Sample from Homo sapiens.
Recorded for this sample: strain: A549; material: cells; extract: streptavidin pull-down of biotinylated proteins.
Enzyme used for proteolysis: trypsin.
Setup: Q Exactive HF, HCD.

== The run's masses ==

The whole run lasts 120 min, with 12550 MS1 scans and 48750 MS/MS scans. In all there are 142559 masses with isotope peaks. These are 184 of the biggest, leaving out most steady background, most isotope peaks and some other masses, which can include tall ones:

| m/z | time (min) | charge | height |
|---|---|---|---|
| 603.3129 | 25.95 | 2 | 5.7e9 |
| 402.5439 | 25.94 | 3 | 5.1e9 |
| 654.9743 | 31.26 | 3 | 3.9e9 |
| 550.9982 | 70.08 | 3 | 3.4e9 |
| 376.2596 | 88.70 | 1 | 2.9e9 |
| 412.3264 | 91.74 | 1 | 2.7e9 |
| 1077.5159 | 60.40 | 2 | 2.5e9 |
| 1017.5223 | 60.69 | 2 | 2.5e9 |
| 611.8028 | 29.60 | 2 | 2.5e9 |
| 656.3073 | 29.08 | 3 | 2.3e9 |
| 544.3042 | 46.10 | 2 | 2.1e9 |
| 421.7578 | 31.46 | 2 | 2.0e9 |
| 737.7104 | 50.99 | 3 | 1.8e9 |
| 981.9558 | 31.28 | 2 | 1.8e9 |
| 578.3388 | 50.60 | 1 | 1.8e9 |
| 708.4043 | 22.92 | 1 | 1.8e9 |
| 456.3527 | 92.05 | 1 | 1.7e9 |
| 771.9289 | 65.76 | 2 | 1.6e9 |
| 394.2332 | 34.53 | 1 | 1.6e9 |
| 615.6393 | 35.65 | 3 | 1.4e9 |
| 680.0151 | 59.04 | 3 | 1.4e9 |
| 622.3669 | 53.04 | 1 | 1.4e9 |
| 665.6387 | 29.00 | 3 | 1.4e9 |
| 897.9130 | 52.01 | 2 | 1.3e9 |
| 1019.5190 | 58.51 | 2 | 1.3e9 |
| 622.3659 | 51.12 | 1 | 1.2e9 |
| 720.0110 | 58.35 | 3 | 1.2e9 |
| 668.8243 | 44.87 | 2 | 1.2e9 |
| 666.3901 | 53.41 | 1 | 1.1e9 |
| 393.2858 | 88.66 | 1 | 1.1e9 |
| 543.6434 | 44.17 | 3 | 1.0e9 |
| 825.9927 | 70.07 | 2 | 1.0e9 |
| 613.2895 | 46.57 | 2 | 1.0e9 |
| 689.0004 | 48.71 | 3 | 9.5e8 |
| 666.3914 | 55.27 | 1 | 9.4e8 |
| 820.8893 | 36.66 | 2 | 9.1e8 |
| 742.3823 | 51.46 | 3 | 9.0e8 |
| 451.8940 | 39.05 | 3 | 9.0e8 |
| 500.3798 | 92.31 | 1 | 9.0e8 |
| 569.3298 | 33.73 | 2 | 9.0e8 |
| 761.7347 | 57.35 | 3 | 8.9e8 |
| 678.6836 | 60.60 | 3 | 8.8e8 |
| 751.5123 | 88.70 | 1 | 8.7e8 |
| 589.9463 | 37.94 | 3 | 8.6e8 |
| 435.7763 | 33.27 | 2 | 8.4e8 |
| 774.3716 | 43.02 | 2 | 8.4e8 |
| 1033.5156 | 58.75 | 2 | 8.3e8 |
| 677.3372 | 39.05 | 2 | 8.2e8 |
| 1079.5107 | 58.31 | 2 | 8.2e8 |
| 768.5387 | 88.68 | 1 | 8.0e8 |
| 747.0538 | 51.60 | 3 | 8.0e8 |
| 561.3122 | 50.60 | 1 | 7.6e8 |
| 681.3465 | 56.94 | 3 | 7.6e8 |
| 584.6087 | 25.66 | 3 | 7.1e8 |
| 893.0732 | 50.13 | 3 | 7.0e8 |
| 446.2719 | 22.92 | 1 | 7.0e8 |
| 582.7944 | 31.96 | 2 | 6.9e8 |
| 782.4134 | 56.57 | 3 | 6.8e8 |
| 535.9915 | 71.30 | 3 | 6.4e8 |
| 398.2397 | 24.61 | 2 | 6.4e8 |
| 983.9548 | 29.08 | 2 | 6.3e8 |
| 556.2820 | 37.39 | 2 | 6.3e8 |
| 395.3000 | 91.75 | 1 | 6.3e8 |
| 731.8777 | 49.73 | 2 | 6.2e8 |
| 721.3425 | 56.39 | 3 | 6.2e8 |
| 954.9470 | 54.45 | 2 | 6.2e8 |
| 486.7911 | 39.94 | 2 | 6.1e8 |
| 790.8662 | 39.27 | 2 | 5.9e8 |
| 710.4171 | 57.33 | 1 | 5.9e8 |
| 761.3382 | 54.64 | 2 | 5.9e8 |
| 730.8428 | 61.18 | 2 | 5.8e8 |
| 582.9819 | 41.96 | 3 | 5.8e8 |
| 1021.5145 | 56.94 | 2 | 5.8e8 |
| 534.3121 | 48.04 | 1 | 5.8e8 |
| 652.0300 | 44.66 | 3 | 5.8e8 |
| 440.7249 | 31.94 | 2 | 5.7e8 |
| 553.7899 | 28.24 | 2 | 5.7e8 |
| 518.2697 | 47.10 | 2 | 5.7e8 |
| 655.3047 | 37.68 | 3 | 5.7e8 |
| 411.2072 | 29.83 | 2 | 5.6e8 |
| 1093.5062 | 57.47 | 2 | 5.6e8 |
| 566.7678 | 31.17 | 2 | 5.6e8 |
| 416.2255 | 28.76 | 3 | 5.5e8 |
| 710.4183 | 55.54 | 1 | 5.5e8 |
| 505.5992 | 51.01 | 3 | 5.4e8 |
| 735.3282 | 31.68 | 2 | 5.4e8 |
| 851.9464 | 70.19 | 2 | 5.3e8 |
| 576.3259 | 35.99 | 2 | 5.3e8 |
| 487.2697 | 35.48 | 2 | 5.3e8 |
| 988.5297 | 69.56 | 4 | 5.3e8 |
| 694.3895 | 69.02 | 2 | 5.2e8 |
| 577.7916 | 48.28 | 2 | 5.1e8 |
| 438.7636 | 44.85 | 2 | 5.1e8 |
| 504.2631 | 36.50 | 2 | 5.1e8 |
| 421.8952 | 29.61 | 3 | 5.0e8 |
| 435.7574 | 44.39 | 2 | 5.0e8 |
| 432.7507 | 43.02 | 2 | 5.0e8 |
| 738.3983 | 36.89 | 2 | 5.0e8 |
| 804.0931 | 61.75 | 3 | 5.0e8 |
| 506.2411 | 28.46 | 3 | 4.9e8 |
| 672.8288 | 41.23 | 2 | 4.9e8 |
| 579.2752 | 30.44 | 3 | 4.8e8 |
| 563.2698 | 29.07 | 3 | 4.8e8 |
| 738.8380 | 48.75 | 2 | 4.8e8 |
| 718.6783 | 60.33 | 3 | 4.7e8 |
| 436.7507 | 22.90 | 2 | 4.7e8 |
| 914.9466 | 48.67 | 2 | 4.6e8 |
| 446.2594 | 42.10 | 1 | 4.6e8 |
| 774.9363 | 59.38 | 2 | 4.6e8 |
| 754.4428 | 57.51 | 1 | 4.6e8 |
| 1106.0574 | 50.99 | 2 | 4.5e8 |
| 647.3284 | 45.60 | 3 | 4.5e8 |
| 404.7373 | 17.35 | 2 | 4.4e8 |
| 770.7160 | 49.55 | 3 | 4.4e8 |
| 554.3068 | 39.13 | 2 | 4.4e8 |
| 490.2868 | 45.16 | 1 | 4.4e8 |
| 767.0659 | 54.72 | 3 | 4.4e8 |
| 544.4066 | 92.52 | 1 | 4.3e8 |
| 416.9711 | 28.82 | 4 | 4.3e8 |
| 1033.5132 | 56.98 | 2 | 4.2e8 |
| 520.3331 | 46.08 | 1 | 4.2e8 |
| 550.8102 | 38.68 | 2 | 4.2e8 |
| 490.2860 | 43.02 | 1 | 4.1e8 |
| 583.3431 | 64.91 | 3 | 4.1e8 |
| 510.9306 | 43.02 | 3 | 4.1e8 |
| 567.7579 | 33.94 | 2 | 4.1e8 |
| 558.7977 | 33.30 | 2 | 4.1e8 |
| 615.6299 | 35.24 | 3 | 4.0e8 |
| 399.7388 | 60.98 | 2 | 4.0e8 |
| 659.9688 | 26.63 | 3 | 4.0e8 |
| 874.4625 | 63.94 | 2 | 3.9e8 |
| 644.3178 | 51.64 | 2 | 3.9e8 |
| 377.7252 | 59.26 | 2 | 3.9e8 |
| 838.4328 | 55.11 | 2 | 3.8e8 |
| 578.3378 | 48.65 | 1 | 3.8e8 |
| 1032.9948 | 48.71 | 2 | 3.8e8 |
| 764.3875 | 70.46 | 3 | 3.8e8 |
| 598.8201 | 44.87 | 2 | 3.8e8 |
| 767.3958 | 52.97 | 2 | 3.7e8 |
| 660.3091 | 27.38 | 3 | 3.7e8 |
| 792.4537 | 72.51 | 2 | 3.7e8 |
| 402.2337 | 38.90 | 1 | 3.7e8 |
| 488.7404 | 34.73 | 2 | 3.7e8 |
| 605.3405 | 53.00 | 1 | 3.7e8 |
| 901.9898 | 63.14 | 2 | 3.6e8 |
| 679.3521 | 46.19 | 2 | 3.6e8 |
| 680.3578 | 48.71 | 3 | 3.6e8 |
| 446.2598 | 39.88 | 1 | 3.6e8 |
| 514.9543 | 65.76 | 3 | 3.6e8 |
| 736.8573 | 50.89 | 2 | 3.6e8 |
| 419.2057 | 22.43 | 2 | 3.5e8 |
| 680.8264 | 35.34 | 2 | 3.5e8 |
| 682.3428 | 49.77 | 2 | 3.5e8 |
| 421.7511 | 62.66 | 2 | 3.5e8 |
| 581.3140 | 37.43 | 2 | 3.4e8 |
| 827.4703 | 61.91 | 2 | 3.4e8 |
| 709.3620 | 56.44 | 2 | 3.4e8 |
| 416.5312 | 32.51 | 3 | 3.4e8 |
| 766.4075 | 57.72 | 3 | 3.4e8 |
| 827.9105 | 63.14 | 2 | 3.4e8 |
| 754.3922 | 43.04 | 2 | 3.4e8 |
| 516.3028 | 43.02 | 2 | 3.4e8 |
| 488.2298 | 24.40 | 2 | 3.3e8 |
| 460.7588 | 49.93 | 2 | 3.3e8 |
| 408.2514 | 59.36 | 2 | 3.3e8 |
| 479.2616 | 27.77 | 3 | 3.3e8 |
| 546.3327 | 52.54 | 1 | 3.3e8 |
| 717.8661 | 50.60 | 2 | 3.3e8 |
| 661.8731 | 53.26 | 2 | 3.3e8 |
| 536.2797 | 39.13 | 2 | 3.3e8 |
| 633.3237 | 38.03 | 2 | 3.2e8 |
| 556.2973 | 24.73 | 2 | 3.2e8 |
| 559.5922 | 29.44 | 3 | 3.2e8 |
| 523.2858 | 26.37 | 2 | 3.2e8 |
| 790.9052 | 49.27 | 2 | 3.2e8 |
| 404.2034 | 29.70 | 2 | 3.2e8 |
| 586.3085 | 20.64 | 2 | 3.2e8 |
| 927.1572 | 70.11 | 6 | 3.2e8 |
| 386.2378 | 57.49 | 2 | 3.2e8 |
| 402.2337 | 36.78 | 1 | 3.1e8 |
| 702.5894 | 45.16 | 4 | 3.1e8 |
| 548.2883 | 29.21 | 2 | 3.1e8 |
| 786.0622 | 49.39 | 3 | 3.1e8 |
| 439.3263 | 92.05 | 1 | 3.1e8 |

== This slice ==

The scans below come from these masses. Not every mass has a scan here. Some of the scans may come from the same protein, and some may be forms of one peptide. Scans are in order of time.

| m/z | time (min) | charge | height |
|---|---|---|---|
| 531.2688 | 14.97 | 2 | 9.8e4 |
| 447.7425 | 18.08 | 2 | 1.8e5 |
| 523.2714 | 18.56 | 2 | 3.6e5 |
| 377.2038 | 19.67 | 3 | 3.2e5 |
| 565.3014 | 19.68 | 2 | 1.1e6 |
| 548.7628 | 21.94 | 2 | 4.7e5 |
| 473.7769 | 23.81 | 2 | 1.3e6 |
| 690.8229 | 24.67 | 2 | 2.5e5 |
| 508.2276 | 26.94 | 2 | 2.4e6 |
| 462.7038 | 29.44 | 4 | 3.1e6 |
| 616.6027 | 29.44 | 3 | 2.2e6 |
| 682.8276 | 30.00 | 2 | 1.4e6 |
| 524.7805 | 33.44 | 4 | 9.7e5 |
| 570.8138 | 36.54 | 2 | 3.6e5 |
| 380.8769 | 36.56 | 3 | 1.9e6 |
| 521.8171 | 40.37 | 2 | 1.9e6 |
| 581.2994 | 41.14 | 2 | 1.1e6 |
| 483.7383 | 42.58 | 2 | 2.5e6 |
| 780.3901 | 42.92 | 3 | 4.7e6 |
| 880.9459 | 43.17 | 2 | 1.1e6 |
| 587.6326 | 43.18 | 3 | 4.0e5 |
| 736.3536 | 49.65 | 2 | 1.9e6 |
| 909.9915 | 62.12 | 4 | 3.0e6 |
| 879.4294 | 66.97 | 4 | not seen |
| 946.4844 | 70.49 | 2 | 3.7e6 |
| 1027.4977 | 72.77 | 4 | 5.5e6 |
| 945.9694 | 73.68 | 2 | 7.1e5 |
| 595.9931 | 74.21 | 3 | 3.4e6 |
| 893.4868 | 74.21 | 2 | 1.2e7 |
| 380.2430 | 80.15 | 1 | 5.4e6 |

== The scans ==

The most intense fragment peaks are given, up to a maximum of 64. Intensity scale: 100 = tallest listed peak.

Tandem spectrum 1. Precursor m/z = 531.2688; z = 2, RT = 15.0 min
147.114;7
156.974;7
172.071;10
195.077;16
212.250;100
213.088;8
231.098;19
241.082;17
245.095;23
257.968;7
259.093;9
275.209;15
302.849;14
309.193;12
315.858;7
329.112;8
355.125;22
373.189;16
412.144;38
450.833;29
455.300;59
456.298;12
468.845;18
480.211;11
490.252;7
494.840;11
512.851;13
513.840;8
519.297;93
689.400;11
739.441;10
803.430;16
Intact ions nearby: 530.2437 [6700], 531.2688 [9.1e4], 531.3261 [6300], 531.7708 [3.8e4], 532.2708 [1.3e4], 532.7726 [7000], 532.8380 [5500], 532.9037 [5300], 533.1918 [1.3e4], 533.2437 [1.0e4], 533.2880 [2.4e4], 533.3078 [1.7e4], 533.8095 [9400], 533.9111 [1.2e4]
Fragment assignments: 147.114 (y1), 231.098 (a2), 241.082 (b2-H2O), 259.093 (b2), 275.209 (y2), 355.125 (b3-H2O), 373.189 (int(PM[Oxidation]K)), 412.144 (b4-H2O), 455.300 (y4-CH4SO), 519.297 (y4), 689.400 (y6)
Interpretation: EENGIPM[Oxidation]KK
Posterior probability: 0.99
Alternatives: n/a
From: Inorganic pyrophosphatase 2, mitochondrial (PPA2, Q9H2U2)

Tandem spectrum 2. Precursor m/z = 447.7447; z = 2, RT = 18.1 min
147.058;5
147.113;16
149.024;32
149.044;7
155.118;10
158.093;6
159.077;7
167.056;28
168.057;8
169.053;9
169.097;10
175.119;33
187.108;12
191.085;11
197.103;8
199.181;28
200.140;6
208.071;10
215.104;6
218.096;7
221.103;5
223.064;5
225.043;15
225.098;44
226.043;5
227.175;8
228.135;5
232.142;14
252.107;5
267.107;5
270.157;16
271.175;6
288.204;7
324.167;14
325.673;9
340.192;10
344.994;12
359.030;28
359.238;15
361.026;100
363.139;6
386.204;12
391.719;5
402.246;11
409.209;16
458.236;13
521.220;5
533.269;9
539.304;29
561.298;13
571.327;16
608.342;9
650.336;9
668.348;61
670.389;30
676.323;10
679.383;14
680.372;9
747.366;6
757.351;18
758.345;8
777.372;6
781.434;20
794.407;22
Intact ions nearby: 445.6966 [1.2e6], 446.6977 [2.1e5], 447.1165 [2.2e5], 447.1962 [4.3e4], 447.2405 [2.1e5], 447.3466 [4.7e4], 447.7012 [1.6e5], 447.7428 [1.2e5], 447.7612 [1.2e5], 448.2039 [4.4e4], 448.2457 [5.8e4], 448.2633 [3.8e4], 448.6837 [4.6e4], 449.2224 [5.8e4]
Fragment assignments: 158.093 (y1-NH3), 175.119 (y1), 197.103 (a2), 225.098 (b2), 232.142 (y2), 324.167 (b3), 458.236 (y4), 571.327 (y5), 670.389 (y6)
Interpretation: SHVLPEGR
Posterior probability: 0.99
Alternatives: n/a
From: Interferon regulatory factor 2-binding protein 1 (IRF2BP1, Q8IU81)

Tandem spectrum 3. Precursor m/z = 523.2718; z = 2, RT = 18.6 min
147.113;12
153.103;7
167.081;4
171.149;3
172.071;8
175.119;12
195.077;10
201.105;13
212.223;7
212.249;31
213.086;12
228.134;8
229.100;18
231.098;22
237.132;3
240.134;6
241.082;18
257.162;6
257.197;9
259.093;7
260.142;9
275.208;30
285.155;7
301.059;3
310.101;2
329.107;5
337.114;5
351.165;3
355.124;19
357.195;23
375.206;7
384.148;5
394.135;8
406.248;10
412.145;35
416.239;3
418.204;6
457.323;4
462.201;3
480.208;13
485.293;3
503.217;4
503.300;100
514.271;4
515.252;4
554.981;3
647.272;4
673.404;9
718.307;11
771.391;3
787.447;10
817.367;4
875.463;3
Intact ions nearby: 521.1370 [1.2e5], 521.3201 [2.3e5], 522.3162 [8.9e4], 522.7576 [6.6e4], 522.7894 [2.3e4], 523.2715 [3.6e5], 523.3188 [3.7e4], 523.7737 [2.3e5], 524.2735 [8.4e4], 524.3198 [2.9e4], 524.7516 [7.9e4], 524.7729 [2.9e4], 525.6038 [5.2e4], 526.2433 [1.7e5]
Against scan 1, the neutral mass is about 15.99 Da lighter. Recurring here: scan 1's b2, y1 and y2. Shifted by that mass: that scan's y4 to 503.300, y6 to 673.404.
Fragment assignments: 147.113 (y1), 172.071 (int(NG)), 201.105 (int(PM-CO)), 229.100 (int(PM)), 231.098 (a2), 241.082 (b2-H2O), 257.197 (y2-H2O), 259.093 (b2), 260.142 (int(MK)), 275.208 (y2), 285.155 (int(NGI)), 355.124 (b3-H2O), 357.195 (int(PMK)), 406.248 (y3), 412.145 (b4-H2O), 485.293 (y4-H2O), 503.300 (y4), 514.271 (p-H2O(2+)), 673.404 (y6), 787.447 (y7)
Interpretation: EENGIPMKK
Posterior probability: 0.99
Alternatives: n/a
From: Inorganic pyrophosphatase 2, mitochondrial (PPA2, Q9H2U2)

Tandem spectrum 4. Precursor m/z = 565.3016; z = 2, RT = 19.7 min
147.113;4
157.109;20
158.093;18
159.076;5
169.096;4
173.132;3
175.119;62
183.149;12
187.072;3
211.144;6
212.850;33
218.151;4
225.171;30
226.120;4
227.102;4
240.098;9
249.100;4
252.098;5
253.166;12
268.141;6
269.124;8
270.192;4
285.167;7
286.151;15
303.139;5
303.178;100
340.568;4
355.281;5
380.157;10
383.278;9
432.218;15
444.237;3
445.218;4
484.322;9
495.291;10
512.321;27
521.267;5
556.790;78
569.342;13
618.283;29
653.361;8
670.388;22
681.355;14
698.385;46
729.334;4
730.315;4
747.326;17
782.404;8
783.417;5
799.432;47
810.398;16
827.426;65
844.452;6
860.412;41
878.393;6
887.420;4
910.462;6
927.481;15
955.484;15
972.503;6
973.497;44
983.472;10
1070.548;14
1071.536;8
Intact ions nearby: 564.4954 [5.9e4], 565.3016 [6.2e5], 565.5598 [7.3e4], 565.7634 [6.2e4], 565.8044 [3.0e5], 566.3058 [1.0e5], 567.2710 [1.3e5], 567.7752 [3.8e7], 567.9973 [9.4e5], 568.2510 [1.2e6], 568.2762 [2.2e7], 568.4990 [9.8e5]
Fragment assignments: 157.109 (y1-H2O), 158.093 (y1-NH3), 159.076 (int(EG-CO)), 175.119 (y1), 187.072 (int(EG)), 253.166 (b2-NH3), 270.192 (b2), 285.167 (y2-H2O), 286.151 (y2-NH3), 303.178 (y2), 355.281 (a3), 383.278 (b3), 432.218 (y3), 484.322 (a4), 495.291 (b4-NH3), 512.321 (b4), 556.790 (p-NH3(2+)), 569.342 (b5), 618.283 (y5), 670.388 (a6), 681.355 (b6-NH3), 698.385 (b6), 747.326 (y6), 799.432 (a7), 810.398 (b7-NH3), 827.426 (b7), 860.412 (y7), 955.484 (b8), 973.497 (y8)
Interpretation: RLLEGEEQR
Posterior probability: 0.99
Alternatives: n/a
From: Keratin, type II cuticular Hb6 (KRT86, O43790) (or a close relative), a common contaminant

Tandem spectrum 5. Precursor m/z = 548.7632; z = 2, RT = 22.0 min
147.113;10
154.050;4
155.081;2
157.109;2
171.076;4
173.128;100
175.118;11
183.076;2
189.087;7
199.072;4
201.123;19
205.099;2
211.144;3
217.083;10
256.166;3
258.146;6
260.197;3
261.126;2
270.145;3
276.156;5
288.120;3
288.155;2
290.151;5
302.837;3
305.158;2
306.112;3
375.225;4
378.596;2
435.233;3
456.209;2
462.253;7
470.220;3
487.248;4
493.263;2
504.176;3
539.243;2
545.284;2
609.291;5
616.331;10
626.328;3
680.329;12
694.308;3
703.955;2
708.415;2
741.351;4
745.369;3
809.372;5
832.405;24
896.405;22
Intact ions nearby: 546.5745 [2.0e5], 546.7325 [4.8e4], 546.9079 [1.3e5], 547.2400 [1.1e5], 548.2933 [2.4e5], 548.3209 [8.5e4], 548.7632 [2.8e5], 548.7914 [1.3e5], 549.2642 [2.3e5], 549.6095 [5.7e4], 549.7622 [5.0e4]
Fragment assignments: 147.113 (y1), 173.128 (a2), 189.087 (int(SE-CO)), 199.072 (int(SE-H2O)), 201.123 (b2), 217.083 (int(SE)), 258.146 (y2-H2O), 270.145 (b3-H2O), 276.156 (y2), 288.120 (int(SEA)), 288.155 (b3), 306.112 (int(AM[Oxidation]S)), 375.225 (y3), 462.253 (y4), 470.220 (b5-H2O), 609.291 (y5), 616.331 (y6-CH4SO), 680.329 (y6), 745.369 (y7-CH4SO), 809.372 (y7), 832.405 (y8-CH4SO), 896.405 (y8)
Interpretation: SLSEAM[Oxidation]SVEK
Posterior probability: 0.99
Alternatives: n/a
From: Parafibromin (CDC73, Q6P1J9)

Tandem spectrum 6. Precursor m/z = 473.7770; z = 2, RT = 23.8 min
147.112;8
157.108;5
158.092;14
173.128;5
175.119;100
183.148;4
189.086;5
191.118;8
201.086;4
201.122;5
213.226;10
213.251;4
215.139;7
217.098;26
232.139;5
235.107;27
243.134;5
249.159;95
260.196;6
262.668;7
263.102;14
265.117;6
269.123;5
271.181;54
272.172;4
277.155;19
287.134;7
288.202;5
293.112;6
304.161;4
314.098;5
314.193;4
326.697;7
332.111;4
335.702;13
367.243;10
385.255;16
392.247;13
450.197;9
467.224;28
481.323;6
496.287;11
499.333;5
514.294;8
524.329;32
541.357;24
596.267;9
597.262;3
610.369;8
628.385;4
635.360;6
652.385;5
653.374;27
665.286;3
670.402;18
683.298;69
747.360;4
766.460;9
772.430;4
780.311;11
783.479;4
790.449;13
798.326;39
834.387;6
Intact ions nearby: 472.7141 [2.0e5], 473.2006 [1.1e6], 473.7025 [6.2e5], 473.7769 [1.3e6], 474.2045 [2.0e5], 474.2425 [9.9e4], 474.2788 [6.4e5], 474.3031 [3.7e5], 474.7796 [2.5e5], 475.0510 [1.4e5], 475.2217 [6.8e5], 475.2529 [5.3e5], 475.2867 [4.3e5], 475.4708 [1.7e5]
Fragment assignments: 157.108 (y1-H2O), 158.092 (y1-NH3), 175.119 (y1), 215.139 (int(IE-CO)), 243.134 (int(IE)), 249.159 (a2), 262.668 (y4-NH3(2+)), 271.181 (y4(2+)), 277.155 (b2), 314.193 (y2-NH3), 326.697 (y5-H2O(2+)), 335.702 (y5(2+)), 367.243 (int(PLR)), 392.247 (y6(2+)), 496.287 (int(EPLR)), 524.329 (y4-NH3), 541.357 (y4), 652.385 (y5-H2O), 653.374 (y5-NH3), 670.402 (y5), 766.460 (y6-NH3), 772.430 (b6), 783.479 (y6)
Interpretation: YIEPLRR
Posterior probability: 0.95
Alternatives: n/a
From: Mediator of RNA polymerase II transcription subunit 15 (MED15, Q96RN5)

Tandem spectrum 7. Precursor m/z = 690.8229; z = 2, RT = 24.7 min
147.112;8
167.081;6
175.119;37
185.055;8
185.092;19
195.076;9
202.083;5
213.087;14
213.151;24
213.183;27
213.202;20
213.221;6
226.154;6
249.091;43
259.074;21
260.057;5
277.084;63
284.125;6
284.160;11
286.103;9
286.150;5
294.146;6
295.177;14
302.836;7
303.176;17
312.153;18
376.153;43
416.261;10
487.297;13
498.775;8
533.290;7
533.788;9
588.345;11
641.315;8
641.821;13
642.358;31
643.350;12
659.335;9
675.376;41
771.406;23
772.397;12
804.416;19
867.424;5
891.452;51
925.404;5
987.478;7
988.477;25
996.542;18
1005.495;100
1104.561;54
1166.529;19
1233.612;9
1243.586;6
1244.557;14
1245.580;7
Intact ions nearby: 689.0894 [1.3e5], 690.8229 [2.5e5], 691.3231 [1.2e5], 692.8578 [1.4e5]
Fragment assignments: 175.119 (y1), 202.083 (int(NS)), 213.087 (b2-CH4SO), 249.091 (a2), 259.074 (b2-H2O), 277.084 (b2), 286.150 (y2-NH3), 303.176 (y2), 312.153 (b3-CH4SO), 376.153 (b3), 416.261 (y3), 487.297 (y4), 588.345 (y5), 675.376 (y6), 804.416 (y7), 891.452 (y8), 987.478 (y9-H2O), 1005.495 (y9), 1104.561 (y10), 1233.612 (y11)
Interpretation: M[Oxidation]EVNSESTALQR
Posterior probability: 0.99
Alternatives: n/a
From: Mediator of RNA polymerase II transcription subunit 13-like (MED13L, Q71F56)

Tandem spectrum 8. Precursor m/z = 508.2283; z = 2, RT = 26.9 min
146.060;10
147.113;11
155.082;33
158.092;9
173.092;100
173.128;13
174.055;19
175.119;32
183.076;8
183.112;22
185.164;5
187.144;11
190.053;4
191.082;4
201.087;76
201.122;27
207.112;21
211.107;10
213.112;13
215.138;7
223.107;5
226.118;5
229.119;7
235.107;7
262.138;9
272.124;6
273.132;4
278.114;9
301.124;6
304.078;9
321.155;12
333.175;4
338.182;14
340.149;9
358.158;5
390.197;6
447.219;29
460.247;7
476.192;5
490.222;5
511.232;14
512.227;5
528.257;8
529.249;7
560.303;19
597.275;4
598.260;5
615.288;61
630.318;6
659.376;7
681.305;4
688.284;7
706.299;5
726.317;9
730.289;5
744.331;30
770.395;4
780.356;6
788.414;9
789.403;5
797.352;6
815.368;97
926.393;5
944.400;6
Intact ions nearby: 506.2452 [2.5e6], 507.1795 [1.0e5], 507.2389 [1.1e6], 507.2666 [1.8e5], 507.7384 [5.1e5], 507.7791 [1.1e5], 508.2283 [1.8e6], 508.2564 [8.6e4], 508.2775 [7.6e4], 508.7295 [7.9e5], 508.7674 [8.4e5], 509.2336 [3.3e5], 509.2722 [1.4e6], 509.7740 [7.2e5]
Fragment assignments: 158.092 (y1-NH3), 173.092 (a2), 175.119 (y1), 183.076 (b2-H2O), 201.087 (b2), 272.124 (b3), 278.114 (int(SW[Trp->Kynurenin])), 321.155 (y2-NH3), 338.182 (y2), 511.232 (y3-NH3), 528.257 (y3), 597.275 (y4-H2O), 598.260 (y4-NH3), 615.288 (y4), 726.317 (y5-H2O), 744.331 (y5), 797.352 (y6-H2O), 815.368 (y6), 926.393 (y7-H2O)
Interpretation: AEAESW[Trp->Kynurenin]YR
Posterior probability: 0.90
Alternatives: n/a
From: Keratin, type II cuticular Hb6 (KRT86, O43790) (or a close relative), a common contaminant

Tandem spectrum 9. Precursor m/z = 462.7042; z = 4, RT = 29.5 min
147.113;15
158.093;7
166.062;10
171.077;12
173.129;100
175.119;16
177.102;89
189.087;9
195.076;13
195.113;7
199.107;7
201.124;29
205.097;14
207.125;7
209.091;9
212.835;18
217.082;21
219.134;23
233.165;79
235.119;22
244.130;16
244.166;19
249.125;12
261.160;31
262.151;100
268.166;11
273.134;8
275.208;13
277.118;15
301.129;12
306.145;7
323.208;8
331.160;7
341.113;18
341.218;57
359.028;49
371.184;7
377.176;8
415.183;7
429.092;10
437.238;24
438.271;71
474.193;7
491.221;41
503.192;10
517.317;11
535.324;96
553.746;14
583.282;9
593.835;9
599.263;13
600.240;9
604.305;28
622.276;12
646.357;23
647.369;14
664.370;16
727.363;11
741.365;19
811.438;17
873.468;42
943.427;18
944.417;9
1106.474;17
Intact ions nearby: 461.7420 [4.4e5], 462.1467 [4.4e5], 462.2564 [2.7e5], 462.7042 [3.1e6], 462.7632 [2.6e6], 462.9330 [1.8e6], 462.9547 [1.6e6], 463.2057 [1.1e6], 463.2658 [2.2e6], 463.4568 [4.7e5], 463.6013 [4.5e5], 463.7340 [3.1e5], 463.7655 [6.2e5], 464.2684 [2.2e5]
Fragment assignments: 158.093 (y1-NH3), 175.119 (y1), 177.102 (a2), 205.097 (b2), 262.151 (y2), 306.145 (b3), 371.184 (y6(2+)), 377.176 (y3), 415.183 (y10(3+)), 474.193 (y4-NH3), 491.221 (y4), 503.192 (int(HYSD)), 553.746 (y9(2+)), 600.240 (int(PHYSD)), 604.305 (y5), 622.276 (y10(2+)), 741.365 (y6), 943.427 (y8), 1106.474 (y9)
Interpretation: GFTDSPHYSDHLNDSR
Posterior probability: 0.99
Alternatives: n/a
From: Transcription factor 12 (TCF12, Q99081)
Probably co-isolated: IFEPPPPK/2 at m/z 462.76, with 147.113 (y1), 244.166 (y2), 261.160 (b2), 341.218 (y3), 438.271 (y4), 535.324 (y5), 664.370 (y6), 811.438 (y7)

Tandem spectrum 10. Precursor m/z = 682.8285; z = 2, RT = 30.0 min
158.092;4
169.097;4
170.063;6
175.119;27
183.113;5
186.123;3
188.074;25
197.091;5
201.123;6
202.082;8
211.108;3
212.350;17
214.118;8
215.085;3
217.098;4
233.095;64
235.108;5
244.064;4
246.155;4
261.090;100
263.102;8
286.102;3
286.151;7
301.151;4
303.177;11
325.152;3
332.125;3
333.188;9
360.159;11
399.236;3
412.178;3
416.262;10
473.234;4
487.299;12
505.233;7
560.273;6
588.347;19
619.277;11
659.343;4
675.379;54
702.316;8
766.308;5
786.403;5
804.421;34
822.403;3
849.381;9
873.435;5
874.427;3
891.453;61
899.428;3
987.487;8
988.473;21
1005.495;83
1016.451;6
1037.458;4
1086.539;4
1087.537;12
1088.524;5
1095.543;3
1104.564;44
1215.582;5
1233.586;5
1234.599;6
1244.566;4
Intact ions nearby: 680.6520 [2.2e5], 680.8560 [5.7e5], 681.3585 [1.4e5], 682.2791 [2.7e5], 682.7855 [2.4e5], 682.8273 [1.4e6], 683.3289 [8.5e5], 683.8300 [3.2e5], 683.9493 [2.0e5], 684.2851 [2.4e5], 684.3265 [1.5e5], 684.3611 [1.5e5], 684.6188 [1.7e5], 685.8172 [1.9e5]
Relative to scan 7, the neutral mass is about 15.99 Da lighter. Shared peaks include scan 7's y3, y4, y5, y6, y7, y8, y9 and y10. Shifted by that mass: that scan's b2 to 261.090, b3 to 360.159.
Fragment assignments: 158.092 (y1-NH3), 175.119 (y1), 186.123 (int(VN-CO)), 202.082 (int(NS)), 214.118 (int(VN)), 233.095 (a2), 261.090 (b2), 286.151 (y2-NH3), 301.151 (int(VNS)), 303.177 (y2), 360.159 (b3), 399.236 (y3-NH3), 416.262 (y3), 487.299 (y4), 588.347 (y5), 675.379 (y6), 786.403 (y7-H2O), 804.421 (y7), 873.435 (y8-H2O), 874.427 (y8-NH3), 891.453 (y8), 987.487 (y9-H2O), 988.473 (y9-NH3), 1005.495 (y9), 1087.537 (y10-NH3), 1104.564 (y10)
Interpretation: MEVNSESTALQR
Posterior probability: 0.99
Alternatives: n/a
From: Mediator of RNA polymerase II transcription subunit 13-like (MED13L, Q71F56)

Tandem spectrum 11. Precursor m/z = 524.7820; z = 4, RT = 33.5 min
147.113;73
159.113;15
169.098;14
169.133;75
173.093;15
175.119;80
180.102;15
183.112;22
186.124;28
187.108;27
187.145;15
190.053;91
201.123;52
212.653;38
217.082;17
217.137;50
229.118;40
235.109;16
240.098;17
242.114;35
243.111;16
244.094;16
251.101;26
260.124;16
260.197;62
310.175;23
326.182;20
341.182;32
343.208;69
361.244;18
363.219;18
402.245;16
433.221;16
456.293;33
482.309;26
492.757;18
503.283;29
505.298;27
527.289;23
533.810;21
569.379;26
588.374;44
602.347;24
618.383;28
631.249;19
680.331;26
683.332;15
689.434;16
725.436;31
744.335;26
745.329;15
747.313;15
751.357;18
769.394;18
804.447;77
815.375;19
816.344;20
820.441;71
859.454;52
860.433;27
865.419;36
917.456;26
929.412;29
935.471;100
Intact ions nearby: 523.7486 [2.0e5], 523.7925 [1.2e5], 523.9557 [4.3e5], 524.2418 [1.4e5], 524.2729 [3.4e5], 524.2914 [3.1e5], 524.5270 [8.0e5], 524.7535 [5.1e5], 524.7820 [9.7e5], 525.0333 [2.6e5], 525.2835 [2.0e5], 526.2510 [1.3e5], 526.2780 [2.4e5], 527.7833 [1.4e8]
Fragment assignments: 175.119 (y1), 326.182 (y3-NH3), 343.208 (y3), 433.221 (b8-H2O(2+)), 456.293 (y4), 527.289 (b10(2+)), 569.379 (y5), 683.332 (b6)
Interpretation: ASLHHHISVAQTDELLPAR via the M+1 peak
Posterior probability: 0.90
Alternatives: n/a
From: Mediator of RNA polymerase II transcription subunit 13-like (MED13L, Q71F56)

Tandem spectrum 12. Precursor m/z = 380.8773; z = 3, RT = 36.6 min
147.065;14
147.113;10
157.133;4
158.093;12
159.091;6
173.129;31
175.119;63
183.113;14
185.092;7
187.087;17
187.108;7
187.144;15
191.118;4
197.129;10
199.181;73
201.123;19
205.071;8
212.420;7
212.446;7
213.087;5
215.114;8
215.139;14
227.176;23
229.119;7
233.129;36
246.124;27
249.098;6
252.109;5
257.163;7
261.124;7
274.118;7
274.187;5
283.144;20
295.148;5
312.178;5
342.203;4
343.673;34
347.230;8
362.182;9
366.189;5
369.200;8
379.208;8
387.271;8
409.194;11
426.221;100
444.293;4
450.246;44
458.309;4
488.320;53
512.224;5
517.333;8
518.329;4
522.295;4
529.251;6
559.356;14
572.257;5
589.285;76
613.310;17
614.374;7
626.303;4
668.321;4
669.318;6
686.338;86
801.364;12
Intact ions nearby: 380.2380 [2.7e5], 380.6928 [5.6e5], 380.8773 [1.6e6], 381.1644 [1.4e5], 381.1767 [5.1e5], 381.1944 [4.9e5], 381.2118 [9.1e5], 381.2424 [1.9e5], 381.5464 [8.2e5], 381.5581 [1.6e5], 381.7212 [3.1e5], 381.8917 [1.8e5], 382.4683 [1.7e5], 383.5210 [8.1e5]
Fragment assignments: 158.093 (y1-NH3), 175.119 (y1), 185.092 (int(DP-CO)), 199.181 (a2), 201.123 (int(LD-CO)), 213.087 (int(DP)), 227.176 (b2), 229.119 (int(LD)), 233.129 (int(PY-CO)), 252.109 (int(GGH)), 261.124 (int(PY)), 295.148 (y5(2+)), 312.178 (y2), 342.203 (int(LLD)), 343.673 (y6(2+)), 369.200 (y3), 409.194 (y4-NH3), 426.221 (y4), 512.224 (int(PYGGH)), 572.257 (y5-NH3), 589.285 (y5), 686.338 (y6), 801.364 (y7)
Interpretation: LLLDPYGGHR
Posterior probability: 0.99
Alternatives: n/a
From: Mediator of RNA polymerase II transcription subunit 13-like (MED13L, Q71F56)

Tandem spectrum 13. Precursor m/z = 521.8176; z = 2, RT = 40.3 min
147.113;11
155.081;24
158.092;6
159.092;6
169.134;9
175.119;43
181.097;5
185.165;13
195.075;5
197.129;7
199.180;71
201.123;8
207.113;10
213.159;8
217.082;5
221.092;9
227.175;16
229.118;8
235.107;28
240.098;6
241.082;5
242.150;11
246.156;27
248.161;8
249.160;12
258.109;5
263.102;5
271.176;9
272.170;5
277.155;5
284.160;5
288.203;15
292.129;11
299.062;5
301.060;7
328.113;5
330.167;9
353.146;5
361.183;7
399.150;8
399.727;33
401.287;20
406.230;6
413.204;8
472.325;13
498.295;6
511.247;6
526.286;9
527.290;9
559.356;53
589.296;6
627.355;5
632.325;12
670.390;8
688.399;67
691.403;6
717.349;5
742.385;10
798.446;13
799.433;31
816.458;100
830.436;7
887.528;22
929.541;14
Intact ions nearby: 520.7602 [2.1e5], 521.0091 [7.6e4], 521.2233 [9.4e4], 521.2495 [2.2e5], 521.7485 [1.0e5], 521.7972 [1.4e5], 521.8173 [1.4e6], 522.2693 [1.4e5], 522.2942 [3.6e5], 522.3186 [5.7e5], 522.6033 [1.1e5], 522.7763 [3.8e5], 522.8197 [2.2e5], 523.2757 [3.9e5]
Fragment assignments: 158.092 (y1-NH3), 175.119 (y1), 199.180 (a2), 217.082 (int(ES)), 227.175 (b2), 240.098 (int(QE-H2O)), 242.150 (int(LQ)), 258.109 (int(QE)), 271.176 (y2-NH3), 288.203 (y2), 399.727 (y7-H2O(2+)), 401.287 (y3), 472.325 (y4), 559.356 (y5), 670.390 (y6-H2O), 688.399 (y6), 798.446 (y7-H2O), 799.433 (y7-NH3), 816.458 (y7), 929.541 (y8)
Interpretation: LLQESALIR
Posterior probability: 0.99
Alternatives: n/a
From: Heat shock protein 75 kDa, mitochondrial (TRAP1, Q12931)

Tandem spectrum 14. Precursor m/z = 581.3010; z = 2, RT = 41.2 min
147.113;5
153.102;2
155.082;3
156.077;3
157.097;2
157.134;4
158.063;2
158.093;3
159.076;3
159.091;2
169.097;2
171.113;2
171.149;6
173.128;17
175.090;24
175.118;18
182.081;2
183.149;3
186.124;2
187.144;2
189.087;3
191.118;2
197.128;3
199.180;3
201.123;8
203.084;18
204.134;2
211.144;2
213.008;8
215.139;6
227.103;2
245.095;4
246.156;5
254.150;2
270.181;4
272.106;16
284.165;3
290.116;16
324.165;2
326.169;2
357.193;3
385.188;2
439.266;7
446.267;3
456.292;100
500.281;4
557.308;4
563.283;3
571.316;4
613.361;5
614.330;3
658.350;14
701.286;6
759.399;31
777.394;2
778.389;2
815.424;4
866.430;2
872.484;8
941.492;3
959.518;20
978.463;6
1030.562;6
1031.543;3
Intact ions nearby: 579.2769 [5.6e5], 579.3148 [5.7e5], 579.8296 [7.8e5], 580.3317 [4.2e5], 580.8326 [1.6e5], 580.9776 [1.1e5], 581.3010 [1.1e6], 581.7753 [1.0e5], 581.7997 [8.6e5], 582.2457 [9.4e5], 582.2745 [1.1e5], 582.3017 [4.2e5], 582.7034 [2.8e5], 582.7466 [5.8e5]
Fragment assignments: 158.093 (y1-NH3), 159.076 (int(AS)), 173.128 (int(SL-CO)), 175.090 (a2), 175.118 (y1), 183.149 (int(PL-CO)), 187.144 (int(LT-CO)), 189.087 (int(TS)), 197.128 (int(LT-H2O)), 201.123 (int(SL)), 203.084 (b2), 211.144 (int(PL)), 215.139 (int(LT)), 246.156 (y2), 272.106 (b3-H2O), 290.116 (b3), 326.169 (int(DPL)), 385.188 (b4-H2O), 439.266 (y4-NH3), 456.292 (y4), 571.316 (y5), 658.350 (y6), 759.399 (y7), 872.484 (y8), 941.492 (y9-H2O), 959.518 (y9), 1030.562 (y10)
Interpretation: MASLTSDPLAR
Posterior probability: 0.99
Alternatives: n/a
From: Arginine-glutamic acid dipeptide repeats protein (RERE, Q9P2R6)

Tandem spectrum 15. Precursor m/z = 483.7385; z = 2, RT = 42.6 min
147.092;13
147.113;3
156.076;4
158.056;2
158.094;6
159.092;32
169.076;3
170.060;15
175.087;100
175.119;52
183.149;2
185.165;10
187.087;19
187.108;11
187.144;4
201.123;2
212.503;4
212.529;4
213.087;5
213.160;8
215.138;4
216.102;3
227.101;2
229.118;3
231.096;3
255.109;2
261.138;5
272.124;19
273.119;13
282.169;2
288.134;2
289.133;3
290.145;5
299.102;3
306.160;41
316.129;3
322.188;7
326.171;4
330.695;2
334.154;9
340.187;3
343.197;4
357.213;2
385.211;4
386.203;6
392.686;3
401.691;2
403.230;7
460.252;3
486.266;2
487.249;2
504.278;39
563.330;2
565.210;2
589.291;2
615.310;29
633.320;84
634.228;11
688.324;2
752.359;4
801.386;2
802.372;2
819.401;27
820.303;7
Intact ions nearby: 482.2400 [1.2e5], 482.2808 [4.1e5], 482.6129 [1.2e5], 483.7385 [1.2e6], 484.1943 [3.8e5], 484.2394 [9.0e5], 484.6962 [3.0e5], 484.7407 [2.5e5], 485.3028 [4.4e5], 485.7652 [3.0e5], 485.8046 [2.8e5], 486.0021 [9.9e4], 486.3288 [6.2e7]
Fragment assignments: 158.094 (y1-NH3), 159.092 (immonium W), 175.119 (y1), 187.144 (int(TL-CO)), 201.123 (int(LD-CO)), 213.087 (int(ET-H2O)), 215.138 (int(TL)), 229.118 (int(LD)), 231.096 (int(ET)), 273.119 (y2-NH3), 288.134 (int(WE-CO)), 290.145 (y2), 306.160 (a2), 316.129 (int(WE)), 334.154 (b2), 386.203 (y3-NH3), 401.691 (y6-NH3(2+)), 403.230 (y3), 486.266 (y4-H2O), 487.249 (y4-NH3), 504.278 (y4), 615.310 (y5-H2O), 633.320 (y5), 801.386 (y6-H2O), 802.372 (y6-NH3), 819.401 (y6)
Interpretation: FWETLDR
Posterior probability: 0.99
Alternatives: n/a
From: Parafibromin (CDC73, Q6P1J9)

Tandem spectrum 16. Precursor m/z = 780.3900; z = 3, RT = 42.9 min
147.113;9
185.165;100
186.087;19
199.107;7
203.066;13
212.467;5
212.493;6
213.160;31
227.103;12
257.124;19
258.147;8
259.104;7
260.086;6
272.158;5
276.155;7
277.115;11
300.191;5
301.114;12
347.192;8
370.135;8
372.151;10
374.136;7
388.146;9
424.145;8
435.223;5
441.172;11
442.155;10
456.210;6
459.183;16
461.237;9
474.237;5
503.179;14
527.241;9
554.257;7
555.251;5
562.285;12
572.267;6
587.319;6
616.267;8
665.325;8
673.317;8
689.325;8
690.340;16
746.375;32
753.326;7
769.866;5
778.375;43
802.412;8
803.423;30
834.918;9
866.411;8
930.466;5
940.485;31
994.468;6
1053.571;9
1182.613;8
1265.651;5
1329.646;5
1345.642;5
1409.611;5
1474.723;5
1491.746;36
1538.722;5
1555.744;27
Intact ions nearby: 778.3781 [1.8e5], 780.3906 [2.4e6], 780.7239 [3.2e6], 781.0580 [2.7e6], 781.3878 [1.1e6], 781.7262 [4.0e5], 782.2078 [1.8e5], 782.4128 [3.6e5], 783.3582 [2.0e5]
Fragment assignments: 147.113 (y1), 185.165 (a2), 186.087 (int(GQ)), 199.107 (int(PE-CO)), 203.066 (int(SD)), 213.160 (b2), 227.103 (int(PE)), 257.124 (int(GQA)), 258.147 (y2-H2O), 260.086 (int(SDG)), 276.155 (y2), 300.191 (b3), 301.114 (int(DGQ)), 347.192 (y3), 372.151 (int(DGQA)), 374.136 (int(PEM[Oxidation])), 388.146 (int(SDGQ)), 461.237 (y4), 503.179 (int(PEM[Oxidation]E)), 562.285 (y5), 616.267 (int(PEM[Oxidation]EI)), 665.325 (y11(2+)), 673.317 (y6-NH3), 690.340 (y6), 746.375 (y13-CH4SO(2+)), 753.326 (int(PEM[Oxidation]EIH)), 769.866 (y13-NH3(2+)), 778.375 (y13(2+)), 803.423 (y7), 834.918 (y14(2+)), 940.485 (y8), 1053.571 (y9), 1182.613 (y10), 1265.651 (y11-CH4SO), 1329.646 (y11), 1491.746 (y13-CH4SO), 1538.722 (y13-NH3), 1555.744 (y13)
Interpretation: LVSDGQALPEM[Oxidation]EIHLQTNAEK
Posterior probability: 0.99
Alternatives: n/a
From: Heat shock protein 75 kDa, mitochondrial (TRAP1, Q12931)

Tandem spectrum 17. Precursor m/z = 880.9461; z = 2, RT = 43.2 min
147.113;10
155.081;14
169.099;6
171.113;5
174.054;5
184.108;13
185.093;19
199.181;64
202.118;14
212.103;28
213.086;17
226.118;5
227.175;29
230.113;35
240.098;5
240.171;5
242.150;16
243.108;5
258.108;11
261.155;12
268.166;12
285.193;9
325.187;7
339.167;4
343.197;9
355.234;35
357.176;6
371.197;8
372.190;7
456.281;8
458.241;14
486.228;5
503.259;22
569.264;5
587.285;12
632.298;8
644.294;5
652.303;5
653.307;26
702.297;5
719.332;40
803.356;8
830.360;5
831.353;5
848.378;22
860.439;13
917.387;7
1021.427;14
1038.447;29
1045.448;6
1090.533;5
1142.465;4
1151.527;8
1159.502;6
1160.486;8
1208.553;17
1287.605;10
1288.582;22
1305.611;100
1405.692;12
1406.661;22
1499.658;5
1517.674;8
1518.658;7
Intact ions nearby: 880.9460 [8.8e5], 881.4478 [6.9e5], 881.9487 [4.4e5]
Fragment assignments: 147.113 (y1), 155.081 (int(PG)), 171.113 (int(GL)), 199.181 (a2), 202.118 (int(QT-CO)), 212.103 (int(QT-H2O)), 227.175 (b2), 230.113 (int(QT)), 242.150 (int(IQ)), 243.108 (int(NQ)), 261.155 (y2), 268.166 (int(PGL)), 325.187 (int(IQT-H2O)), 343.197 (int(IQT)), 355.234 (b3), 372.190 (y3-NH3), 456.281 (b4), 458.241 (int(PGLW[Trp->Kynurenin])), 486.228 (y4-NH3), 503.259 (y4), 587.285 (int(PGLW[Trp->Kynurenin]E)), 632.298 (y5), 653.307 (y11(2+)), 719.332 (y6), 830.360 (y7-H2O), 831.353 (y7-NH3), 848.378 (y7), 1021.427 (y8-NH3), 1038.447 (y8), 1151.527 (y9), 1208.553 (y10), 1287.605 (y11-H2O), 1288.582 (y11-NH3), 1305.611 (y11), 1406.661 (y12), 1517.674 (y13-NH3)
Interpretation: IIQTPGLW[Trp->Kynurenin]ESENQNK
Posterior probability: 0.90
Alternatives: n/a
From: Ras-related protein Rab-18 (RAB18, Q9NP72)

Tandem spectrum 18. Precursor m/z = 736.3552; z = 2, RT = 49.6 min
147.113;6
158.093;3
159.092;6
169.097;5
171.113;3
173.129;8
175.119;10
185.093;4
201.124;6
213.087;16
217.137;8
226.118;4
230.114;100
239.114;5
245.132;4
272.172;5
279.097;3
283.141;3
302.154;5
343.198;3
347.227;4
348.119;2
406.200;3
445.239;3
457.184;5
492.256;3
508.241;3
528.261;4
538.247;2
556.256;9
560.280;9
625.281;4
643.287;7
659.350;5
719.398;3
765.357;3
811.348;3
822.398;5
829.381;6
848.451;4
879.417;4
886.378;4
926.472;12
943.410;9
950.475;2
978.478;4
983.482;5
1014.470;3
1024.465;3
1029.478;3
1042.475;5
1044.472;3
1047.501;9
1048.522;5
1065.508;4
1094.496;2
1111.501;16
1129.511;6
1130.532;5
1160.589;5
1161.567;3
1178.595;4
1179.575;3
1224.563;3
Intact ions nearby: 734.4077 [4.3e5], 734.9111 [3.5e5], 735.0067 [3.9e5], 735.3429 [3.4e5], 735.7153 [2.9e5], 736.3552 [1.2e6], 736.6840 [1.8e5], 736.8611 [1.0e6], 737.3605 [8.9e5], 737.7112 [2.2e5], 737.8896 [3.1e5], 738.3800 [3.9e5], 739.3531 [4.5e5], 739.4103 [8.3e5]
Fragment assignments: 159.092 (immonium W), 173.129 (int(SI-CO)), 201.124 (int(SI)), 213.087 (y2-NH3), 230.114 (y2), 239.114 (b2), 343.198 (y3), 457.184 (b4), 492.256 (b5-CH4SO), 528.261 (a5), 538.247 (b5-H2O), 556.256 (b5), 625.281 (b6-H2O), 643.287 (b6), 879.417 (b9-CH4SO), 943.410 (b9), 978.478 (b10-CH4SO), 1024.465 (b10-H2O), 1042.475 (b10), 1065.508 (b11-CH4SO), 1111.501 (b11-H2O), 1129.511 (b11), 1178.595 (b12-CH4SO)
Interpretation: HTAM[Oxidation]VSWGGVSIPN
Posterior probability: 0.99
Alternatives: n/a
From: Filamin-A (FLNA, P21333)

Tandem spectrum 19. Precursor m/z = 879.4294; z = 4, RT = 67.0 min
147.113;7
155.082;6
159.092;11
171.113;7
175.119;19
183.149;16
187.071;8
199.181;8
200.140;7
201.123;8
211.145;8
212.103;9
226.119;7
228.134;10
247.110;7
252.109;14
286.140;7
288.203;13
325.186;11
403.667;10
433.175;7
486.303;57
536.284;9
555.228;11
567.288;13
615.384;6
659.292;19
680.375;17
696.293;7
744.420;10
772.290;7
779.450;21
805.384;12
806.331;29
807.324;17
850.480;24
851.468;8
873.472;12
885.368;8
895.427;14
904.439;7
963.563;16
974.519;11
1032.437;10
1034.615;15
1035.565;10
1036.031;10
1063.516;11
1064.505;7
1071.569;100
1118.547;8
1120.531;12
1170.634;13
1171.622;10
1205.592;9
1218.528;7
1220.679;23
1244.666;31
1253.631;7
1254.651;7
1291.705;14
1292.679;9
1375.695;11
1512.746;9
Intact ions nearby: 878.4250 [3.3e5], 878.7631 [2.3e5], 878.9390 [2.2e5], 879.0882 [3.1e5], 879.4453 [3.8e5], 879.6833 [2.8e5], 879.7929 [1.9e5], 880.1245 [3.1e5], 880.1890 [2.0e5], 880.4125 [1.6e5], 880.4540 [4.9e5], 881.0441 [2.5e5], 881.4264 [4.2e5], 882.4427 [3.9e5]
Fragment assignments: 175.119 (y1), 252.109 (b2), 288.203 (y2), 403.667 (b6(2+)), 486.303 (y4), 555.228 (int(PFYM[Oxidation])), 659.292 (b5), 806.331 (b6), 885.368 (b7-H2O), 1244.666 (y11), 1375.695 (y12), 1512.746 (y13)
Interpretation: NHPFYM[Oxidation]PLN[Deamidated]PTDPLLAYHMPGLYNVDPTIR via the M+1 peak
Posterior probability: 0.85
Alternatives: NHPFYM[Oxidation]PLNPTDPLLAYHMPGLYNVDPTIR via the M+2 peak [0.05]
A deamidated peptide is hard to tell from a heavier isotope of the unmodified one.
From: Arginine-glutamic acid dipeptide repeats protein (RERE, Q9P2R6)

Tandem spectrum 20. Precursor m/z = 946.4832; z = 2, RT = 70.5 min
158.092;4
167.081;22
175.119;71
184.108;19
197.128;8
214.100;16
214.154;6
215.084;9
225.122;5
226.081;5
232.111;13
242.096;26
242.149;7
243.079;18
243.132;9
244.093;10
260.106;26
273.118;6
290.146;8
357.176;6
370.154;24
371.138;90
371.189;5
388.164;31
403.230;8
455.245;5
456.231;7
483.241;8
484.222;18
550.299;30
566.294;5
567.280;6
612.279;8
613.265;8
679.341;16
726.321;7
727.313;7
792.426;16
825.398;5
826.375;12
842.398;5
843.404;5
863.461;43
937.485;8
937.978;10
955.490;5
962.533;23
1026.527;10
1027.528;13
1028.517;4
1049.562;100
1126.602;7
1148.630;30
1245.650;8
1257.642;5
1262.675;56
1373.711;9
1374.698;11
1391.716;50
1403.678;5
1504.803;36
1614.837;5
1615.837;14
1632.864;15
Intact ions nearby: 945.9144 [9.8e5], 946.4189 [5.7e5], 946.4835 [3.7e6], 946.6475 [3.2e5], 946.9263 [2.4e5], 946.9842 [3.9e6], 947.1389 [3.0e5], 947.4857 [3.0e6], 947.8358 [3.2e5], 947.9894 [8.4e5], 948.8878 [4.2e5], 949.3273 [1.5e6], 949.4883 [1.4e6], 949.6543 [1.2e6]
Fragment assignments: 158.092 (y1-NH3), 175.119 (y1), 214.154 (int(QL-CO)), 225.122 (int(LE-H2O)), 226.081 (int(EN-H2O)), 232.111 (a2), 242.096 (b2-H2O), 242.149 (int(QL)), 243.079 (b2-NH3), 243.132 (int(LE)), 244.093 (int(EN)), 260.106 (b2), 273.118 (y2-NH3), 290.146 (y2), 357.176 (int(LEN)), 370.154 (b3-H2O), 371.138 (b3-NH3), 388.164 (b3), 403.230 (y3), 483.241 (b4-H2O), 484.222 (b4-NH3), 550.299 (y4), 612.279 (b5-H2O), 613.265 (b5-NH3), 679.341 (y5), 726.321 (b6-H2O), 727.313 (b6-NH3), 792.426 (y6), 825.398 (b7-H2O), 826.375 (b7-NH3), 843.404 (b7), 863.461 (y7), 937.485 (p-H2O(2+)), 937.978 (p-NH3(2+)), 962.533 (y8), 1049.562 (y9), 1148.630 (y10), 1245.650 (y11-NH3), 1262.675 (y11), 1373.711 (y12-H2O), 1374.698 (y12-NH3), 1391.716 (y12), 1504.803 (y13), 1614.837 (y14-H2O), 1615.837 (y14-NH3), 1632.864 (y14)
Interpretation: QMQLENVSVALEFLDR
Posterior probability: 0.99
Alternatives: n/a
From: Filamin-A (FLNA, P21333) (or a close relative)

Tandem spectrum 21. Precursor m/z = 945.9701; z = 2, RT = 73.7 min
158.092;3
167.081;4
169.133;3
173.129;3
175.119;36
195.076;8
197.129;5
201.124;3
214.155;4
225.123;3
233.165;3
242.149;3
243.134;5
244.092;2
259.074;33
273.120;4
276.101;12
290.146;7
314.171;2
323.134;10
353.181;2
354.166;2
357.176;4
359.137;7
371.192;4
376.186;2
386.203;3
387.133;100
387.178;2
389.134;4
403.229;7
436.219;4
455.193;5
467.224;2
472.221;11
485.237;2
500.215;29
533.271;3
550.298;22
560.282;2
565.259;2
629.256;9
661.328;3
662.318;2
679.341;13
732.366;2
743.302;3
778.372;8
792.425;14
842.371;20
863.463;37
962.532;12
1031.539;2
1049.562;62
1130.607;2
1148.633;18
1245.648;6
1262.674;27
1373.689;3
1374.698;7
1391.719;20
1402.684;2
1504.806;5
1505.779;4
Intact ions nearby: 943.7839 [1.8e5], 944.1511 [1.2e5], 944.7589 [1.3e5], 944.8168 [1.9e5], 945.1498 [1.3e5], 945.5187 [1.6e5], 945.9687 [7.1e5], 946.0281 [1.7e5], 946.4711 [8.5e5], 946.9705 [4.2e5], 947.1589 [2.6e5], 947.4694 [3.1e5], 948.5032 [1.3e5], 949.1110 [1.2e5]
Compared with scan 20, this peptide measures about 1.03 Da lighter. Shared peaks include scan 20's y6, y7, y8, y9, y10, y11, y12 and y13. Moved by the same mass: that scan's b2 to 259.074, b3 to 387.133, b7 to 842.371.
Fragment assignments: 158.092 (y1-NH3), 175.119 (y1), 195.076 (b2-CH4SO), 214.155 (int(QL-CO)), 225.123 (int(LE-H2O)), 242.149 (int(QL)), 243.134 (int(LE)), 244.092 (int(EN)), 259.074 (b2), 273.120 (y2-NH3), 276.101 (int(M[Oxidation]Q)), 290.146 (y2), 314.171 (int(ALE)), 323.134 (b3-CH4SO), 353.181 (int(QLE-H2O)), 357.176 (int(LEN)), 359.137 (a3), 371.192 (int(QLE)), 376.186 (int(FLD)), 386.203 (y3-NH3), 387.133 (b3), 403.229 (y3), 436.219 (b4-CH4SO), 472.221 (a4), 485.237 (int(QLEN)), 500.215 (b4), 533.271 (y4-NH3), 550.298 (y4), 565.259 (b5-CH4SO), 629.256 (b5), 661.328 (y5-H2O), 662.318 (y5-NH3), 679.341 (y5), 743.302 (b6), 778.372 (b7-CH4SO), 792.425 (y6), 842.371 (b7), 863.463 (y7), 962.532 (y8), 1049.562 (y9), 1148.633 (y10), 1245.648 (y11-NH3), 1262.674 (y11), 1374.698 (y12-NH3), 1391.719 (y12), 1504.806 (y13)
Interpretation: [Gln->pyro-Glu]-QM[Oxidation]QLENVSVALEFLDR
Posterior probability: 0.99
Alternatives: n/a
From: Filamin-A (FLNA, P21333) (or a close relative)

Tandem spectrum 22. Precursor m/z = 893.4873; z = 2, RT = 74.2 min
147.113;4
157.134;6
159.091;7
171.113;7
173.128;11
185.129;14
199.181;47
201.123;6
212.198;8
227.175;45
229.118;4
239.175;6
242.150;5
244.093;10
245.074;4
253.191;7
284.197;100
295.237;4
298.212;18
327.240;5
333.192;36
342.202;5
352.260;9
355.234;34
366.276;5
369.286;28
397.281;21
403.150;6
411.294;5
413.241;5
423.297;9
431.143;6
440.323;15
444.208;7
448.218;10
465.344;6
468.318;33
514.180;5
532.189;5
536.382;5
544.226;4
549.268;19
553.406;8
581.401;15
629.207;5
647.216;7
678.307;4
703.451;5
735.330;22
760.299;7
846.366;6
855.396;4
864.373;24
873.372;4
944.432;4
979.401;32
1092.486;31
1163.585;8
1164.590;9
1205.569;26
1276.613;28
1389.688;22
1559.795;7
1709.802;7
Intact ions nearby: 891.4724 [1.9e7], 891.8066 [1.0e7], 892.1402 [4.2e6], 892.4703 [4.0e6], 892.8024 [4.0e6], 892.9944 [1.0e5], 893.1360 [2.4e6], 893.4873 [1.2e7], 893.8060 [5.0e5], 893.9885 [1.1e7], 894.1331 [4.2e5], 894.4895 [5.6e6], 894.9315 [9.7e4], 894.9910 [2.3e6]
Fragment assignments: 147.113 (y1), 157.134 (int(LA-CO)), 159.091 (immonium W), 171.113 (int(LG)), 185.129 (int(LA)), 199.181 (a2), 201.123 (int(ID-CO)), 227.175 (b2), 229.118 (int(ID)), 284.197 (b3), 298.212 (int(ILA)), 333.192 (y2), 342.202 (int(LID)), 355.234 (int(GILA)), 369.286 (a4), 397.281 (b4), 411.294 (int(ILAL)), 413.241 (int(ALID)), 431.143 (int(DEGE)), 448.218 (y3), 549.268 (y4), 553.406 (a6), 581.401 (b6), 678.307 (y5), 735.330 (y6), 846.366 (y7-H2O), 864.373 (y7), 979.401 (y8), 1092.486 (y9), 1205.569 (y10), 1276.613 (y11), 1389.688 (y12), 1559.795 (y14)
Interpretation: ILGILALIDEGETDWK
Posterior probability: 0.99
Alternatives: n/a
From: Inorganic pyrophosphatase 2, mitochondrial (PPA2, Q9H2U2)

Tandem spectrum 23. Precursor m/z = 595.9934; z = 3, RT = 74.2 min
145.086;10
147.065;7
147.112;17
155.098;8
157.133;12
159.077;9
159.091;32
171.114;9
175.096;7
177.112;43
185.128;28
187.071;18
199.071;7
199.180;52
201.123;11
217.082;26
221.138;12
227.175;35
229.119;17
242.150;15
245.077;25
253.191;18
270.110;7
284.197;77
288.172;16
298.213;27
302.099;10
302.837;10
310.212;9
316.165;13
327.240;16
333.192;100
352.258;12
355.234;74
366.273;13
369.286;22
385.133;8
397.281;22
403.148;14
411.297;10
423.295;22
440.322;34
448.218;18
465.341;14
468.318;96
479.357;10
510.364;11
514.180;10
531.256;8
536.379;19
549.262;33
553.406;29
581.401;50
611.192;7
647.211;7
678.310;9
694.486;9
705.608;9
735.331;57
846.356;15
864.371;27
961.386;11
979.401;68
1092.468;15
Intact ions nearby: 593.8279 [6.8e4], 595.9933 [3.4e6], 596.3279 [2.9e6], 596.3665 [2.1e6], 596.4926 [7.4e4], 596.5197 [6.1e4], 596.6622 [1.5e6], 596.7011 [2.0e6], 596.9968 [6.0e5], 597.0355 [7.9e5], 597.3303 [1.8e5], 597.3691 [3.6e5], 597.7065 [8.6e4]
The same neutral mass as scan 22, in a different charge state and at about the same time. The peaks in common include that scan's y1, y2, y3, y4, y5, y6, y7 and y8.
Fragment assignments: 147.112 (y1), 157.133 (int(LA-CO)), 159.077 (int(EG-CO)), 159.091 (immonium W), 171.114 (int(LG)), 185.128 (int(LA)), 187.071 (int(EG)), 199.071 (int(TD-H2O)), 199.180 (a2), 201.123 (int(ID-CO)), 217.082 (int(TD)), 227.175 (b2), 229.119 (int(ID)), 245.077 (int(DE)), 284.197 (b3), 298.213 (int(ILA)), 302.099 (int(DEG)), 316.165 (y2-NH3), 333.192 (y2), 355.234 (int(GILA)), 369.286 (a4), 397.281 (b4), 403.148 (int(GETD)), 411.297 (int(ILAL)), 448.218 (y3), 510.364 (b5), 531.256 (y4-H2O), 549.262 (y4), 553.406 (a6), 581.401 (b6), 678.310 (y5), 694.486 (b7), 735.331 (y6), 846.356 (y7-H2O), 864.371 (y7), 961.386 (y8-H2O), 979.401 (y8)
Interpretation: ILGILALIDEGETDWK
Posterior probability: 0.99
Alternatives: n/a
From: Inorganic pyrophosphatase 2, mitochondrial (PPA2, Q9H2U2)

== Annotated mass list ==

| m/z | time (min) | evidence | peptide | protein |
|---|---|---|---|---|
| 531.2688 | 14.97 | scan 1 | EENGIPM[Oxidation]KK | PPA2 |
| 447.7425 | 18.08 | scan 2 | SHVLPEGR | IRF2BP1 |
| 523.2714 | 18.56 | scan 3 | EENGIPMKK | PPA2 |
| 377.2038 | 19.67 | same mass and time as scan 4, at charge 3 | RLLEGEEQR | KRT86 (or a close relative), a contaminant |
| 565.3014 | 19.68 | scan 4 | RLLEGEEQR | KRT86 (or a close relative), a contaminant |
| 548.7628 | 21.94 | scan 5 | SLSEAM[Oxidation]SVEK | CDC73 |
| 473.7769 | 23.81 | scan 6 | YIEPLRR | MED15 |
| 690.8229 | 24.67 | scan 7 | M[Oxidation]EVNSESTALQR | MED13L |
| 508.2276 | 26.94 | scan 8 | AEAESW[Trp->Kynurenin]YR | KRT86 (or a close relative), a contaminant |
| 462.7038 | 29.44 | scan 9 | GFTDSPHYSDHLNDSR | TCF12 |
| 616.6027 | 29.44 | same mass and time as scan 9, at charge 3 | GFTDSPHYSDHLNDSR | TCF12 |
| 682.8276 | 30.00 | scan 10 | MEVNSESTALQR | MED13L |
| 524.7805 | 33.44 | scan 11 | ASLHHHISVAQTDELLPAR via the M+1 peak | MED13L |
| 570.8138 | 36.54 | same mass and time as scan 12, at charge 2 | LLLDPYGGHR | MED13L |
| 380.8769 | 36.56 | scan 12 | LLLDPYGGHR | MED13L |
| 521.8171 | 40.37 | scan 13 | LLQESALIR | TRAP1 |
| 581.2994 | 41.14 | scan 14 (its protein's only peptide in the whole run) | MASLTSDPLAR | RERE (rests on one peptide) |
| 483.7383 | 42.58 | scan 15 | FWETLDR | CDC73 |
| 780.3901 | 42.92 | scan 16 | LVSDGQALPEM[Oxidation]EIHLQTNAEK | TRAP1 |
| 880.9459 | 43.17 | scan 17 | IIQTPGLW[Trp->Kynurenin]ESENQNK | RAB18 |
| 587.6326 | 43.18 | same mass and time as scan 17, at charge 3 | IIQTPGLW[Trp->Kynurenin]ESENQNK | RAB18 |
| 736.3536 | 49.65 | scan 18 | HTAM[Oxidation]VSWGGVSIPN | FLNA |
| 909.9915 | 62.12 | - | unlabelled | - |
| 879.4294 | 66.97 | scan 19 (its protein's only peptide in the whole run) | NHPFYM[Oxidation]PLN[Deamidated]PTDPLLAYHMPGLYNVDPTIR via the M+1 peak | RERE (rests on one peptide) |
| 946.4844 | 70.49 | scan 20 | QMQLENVSVALEFLDR | FLNA (or a close relative) |
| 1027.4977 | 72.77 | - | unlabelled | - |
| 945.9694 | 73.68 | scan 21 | [Gln->pyro-Glu]-QM[Oxidation]QLENVSVALEFLDR | FLNA (or a close relative) |
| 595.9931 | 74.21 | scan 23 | ILGILALIDEGETDWK | PPA2 |
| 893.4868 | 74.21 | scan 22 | ILGILALIDEGETDWK | PPA2 |
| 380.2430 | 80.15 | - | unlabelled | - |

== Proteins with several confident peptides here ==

- Scans 1, 3, 22 and 23: 2 peptides of Inorganic pyrophosphatase 2, mitochondrial (PPA2, Q9H2U2). These scans cover residues 74-82 and 188-203 of its 334 residues.
- Scans 4 and 8: 2 peptides of Keratin, type II cuticular Hb6 (KRT86, O43790), a common contaminant. These scans cover residues 291-298 and 408-416 of its 486 residues. Each could also come from a close relative.
- Scans 5 and 15: 2 peptides of Parafibromin (CDC73, Q6P1J9). These scans cover residues 172-181 and 514-520 of its 531 residues.
- Scans 7, 10, 11 and 12: 3 peptides of Mediator of RNA polymerase II transcription subunit 13-like (MED13L, Q71F56). These scans cover residues 660-671, 1407-1416 and 2130-2148 of its 2210 residues.
- Scans 13 and 16: 2 peptides of Heat shock protein 75 kDa, mitochondrial (TRAP1, Q12931). These scans cover residues 131-151 and 404-412 of its 704 residues.
- Scans 14 and 19: 2 peptides of Arginine-glutamic acid dipeptide repeats protein (RERE, Q9P2R6). These scans cover residues 1271-1300 and 1406-1416 of its 1566 residues.
- Scans 18, 20 and 21: 2 peptides of Filamin-A (FLNA, P21333). These scans cover residues 101-116 and 743-756 of its 2647 residues. 1 of the peptides could also come from a close relative.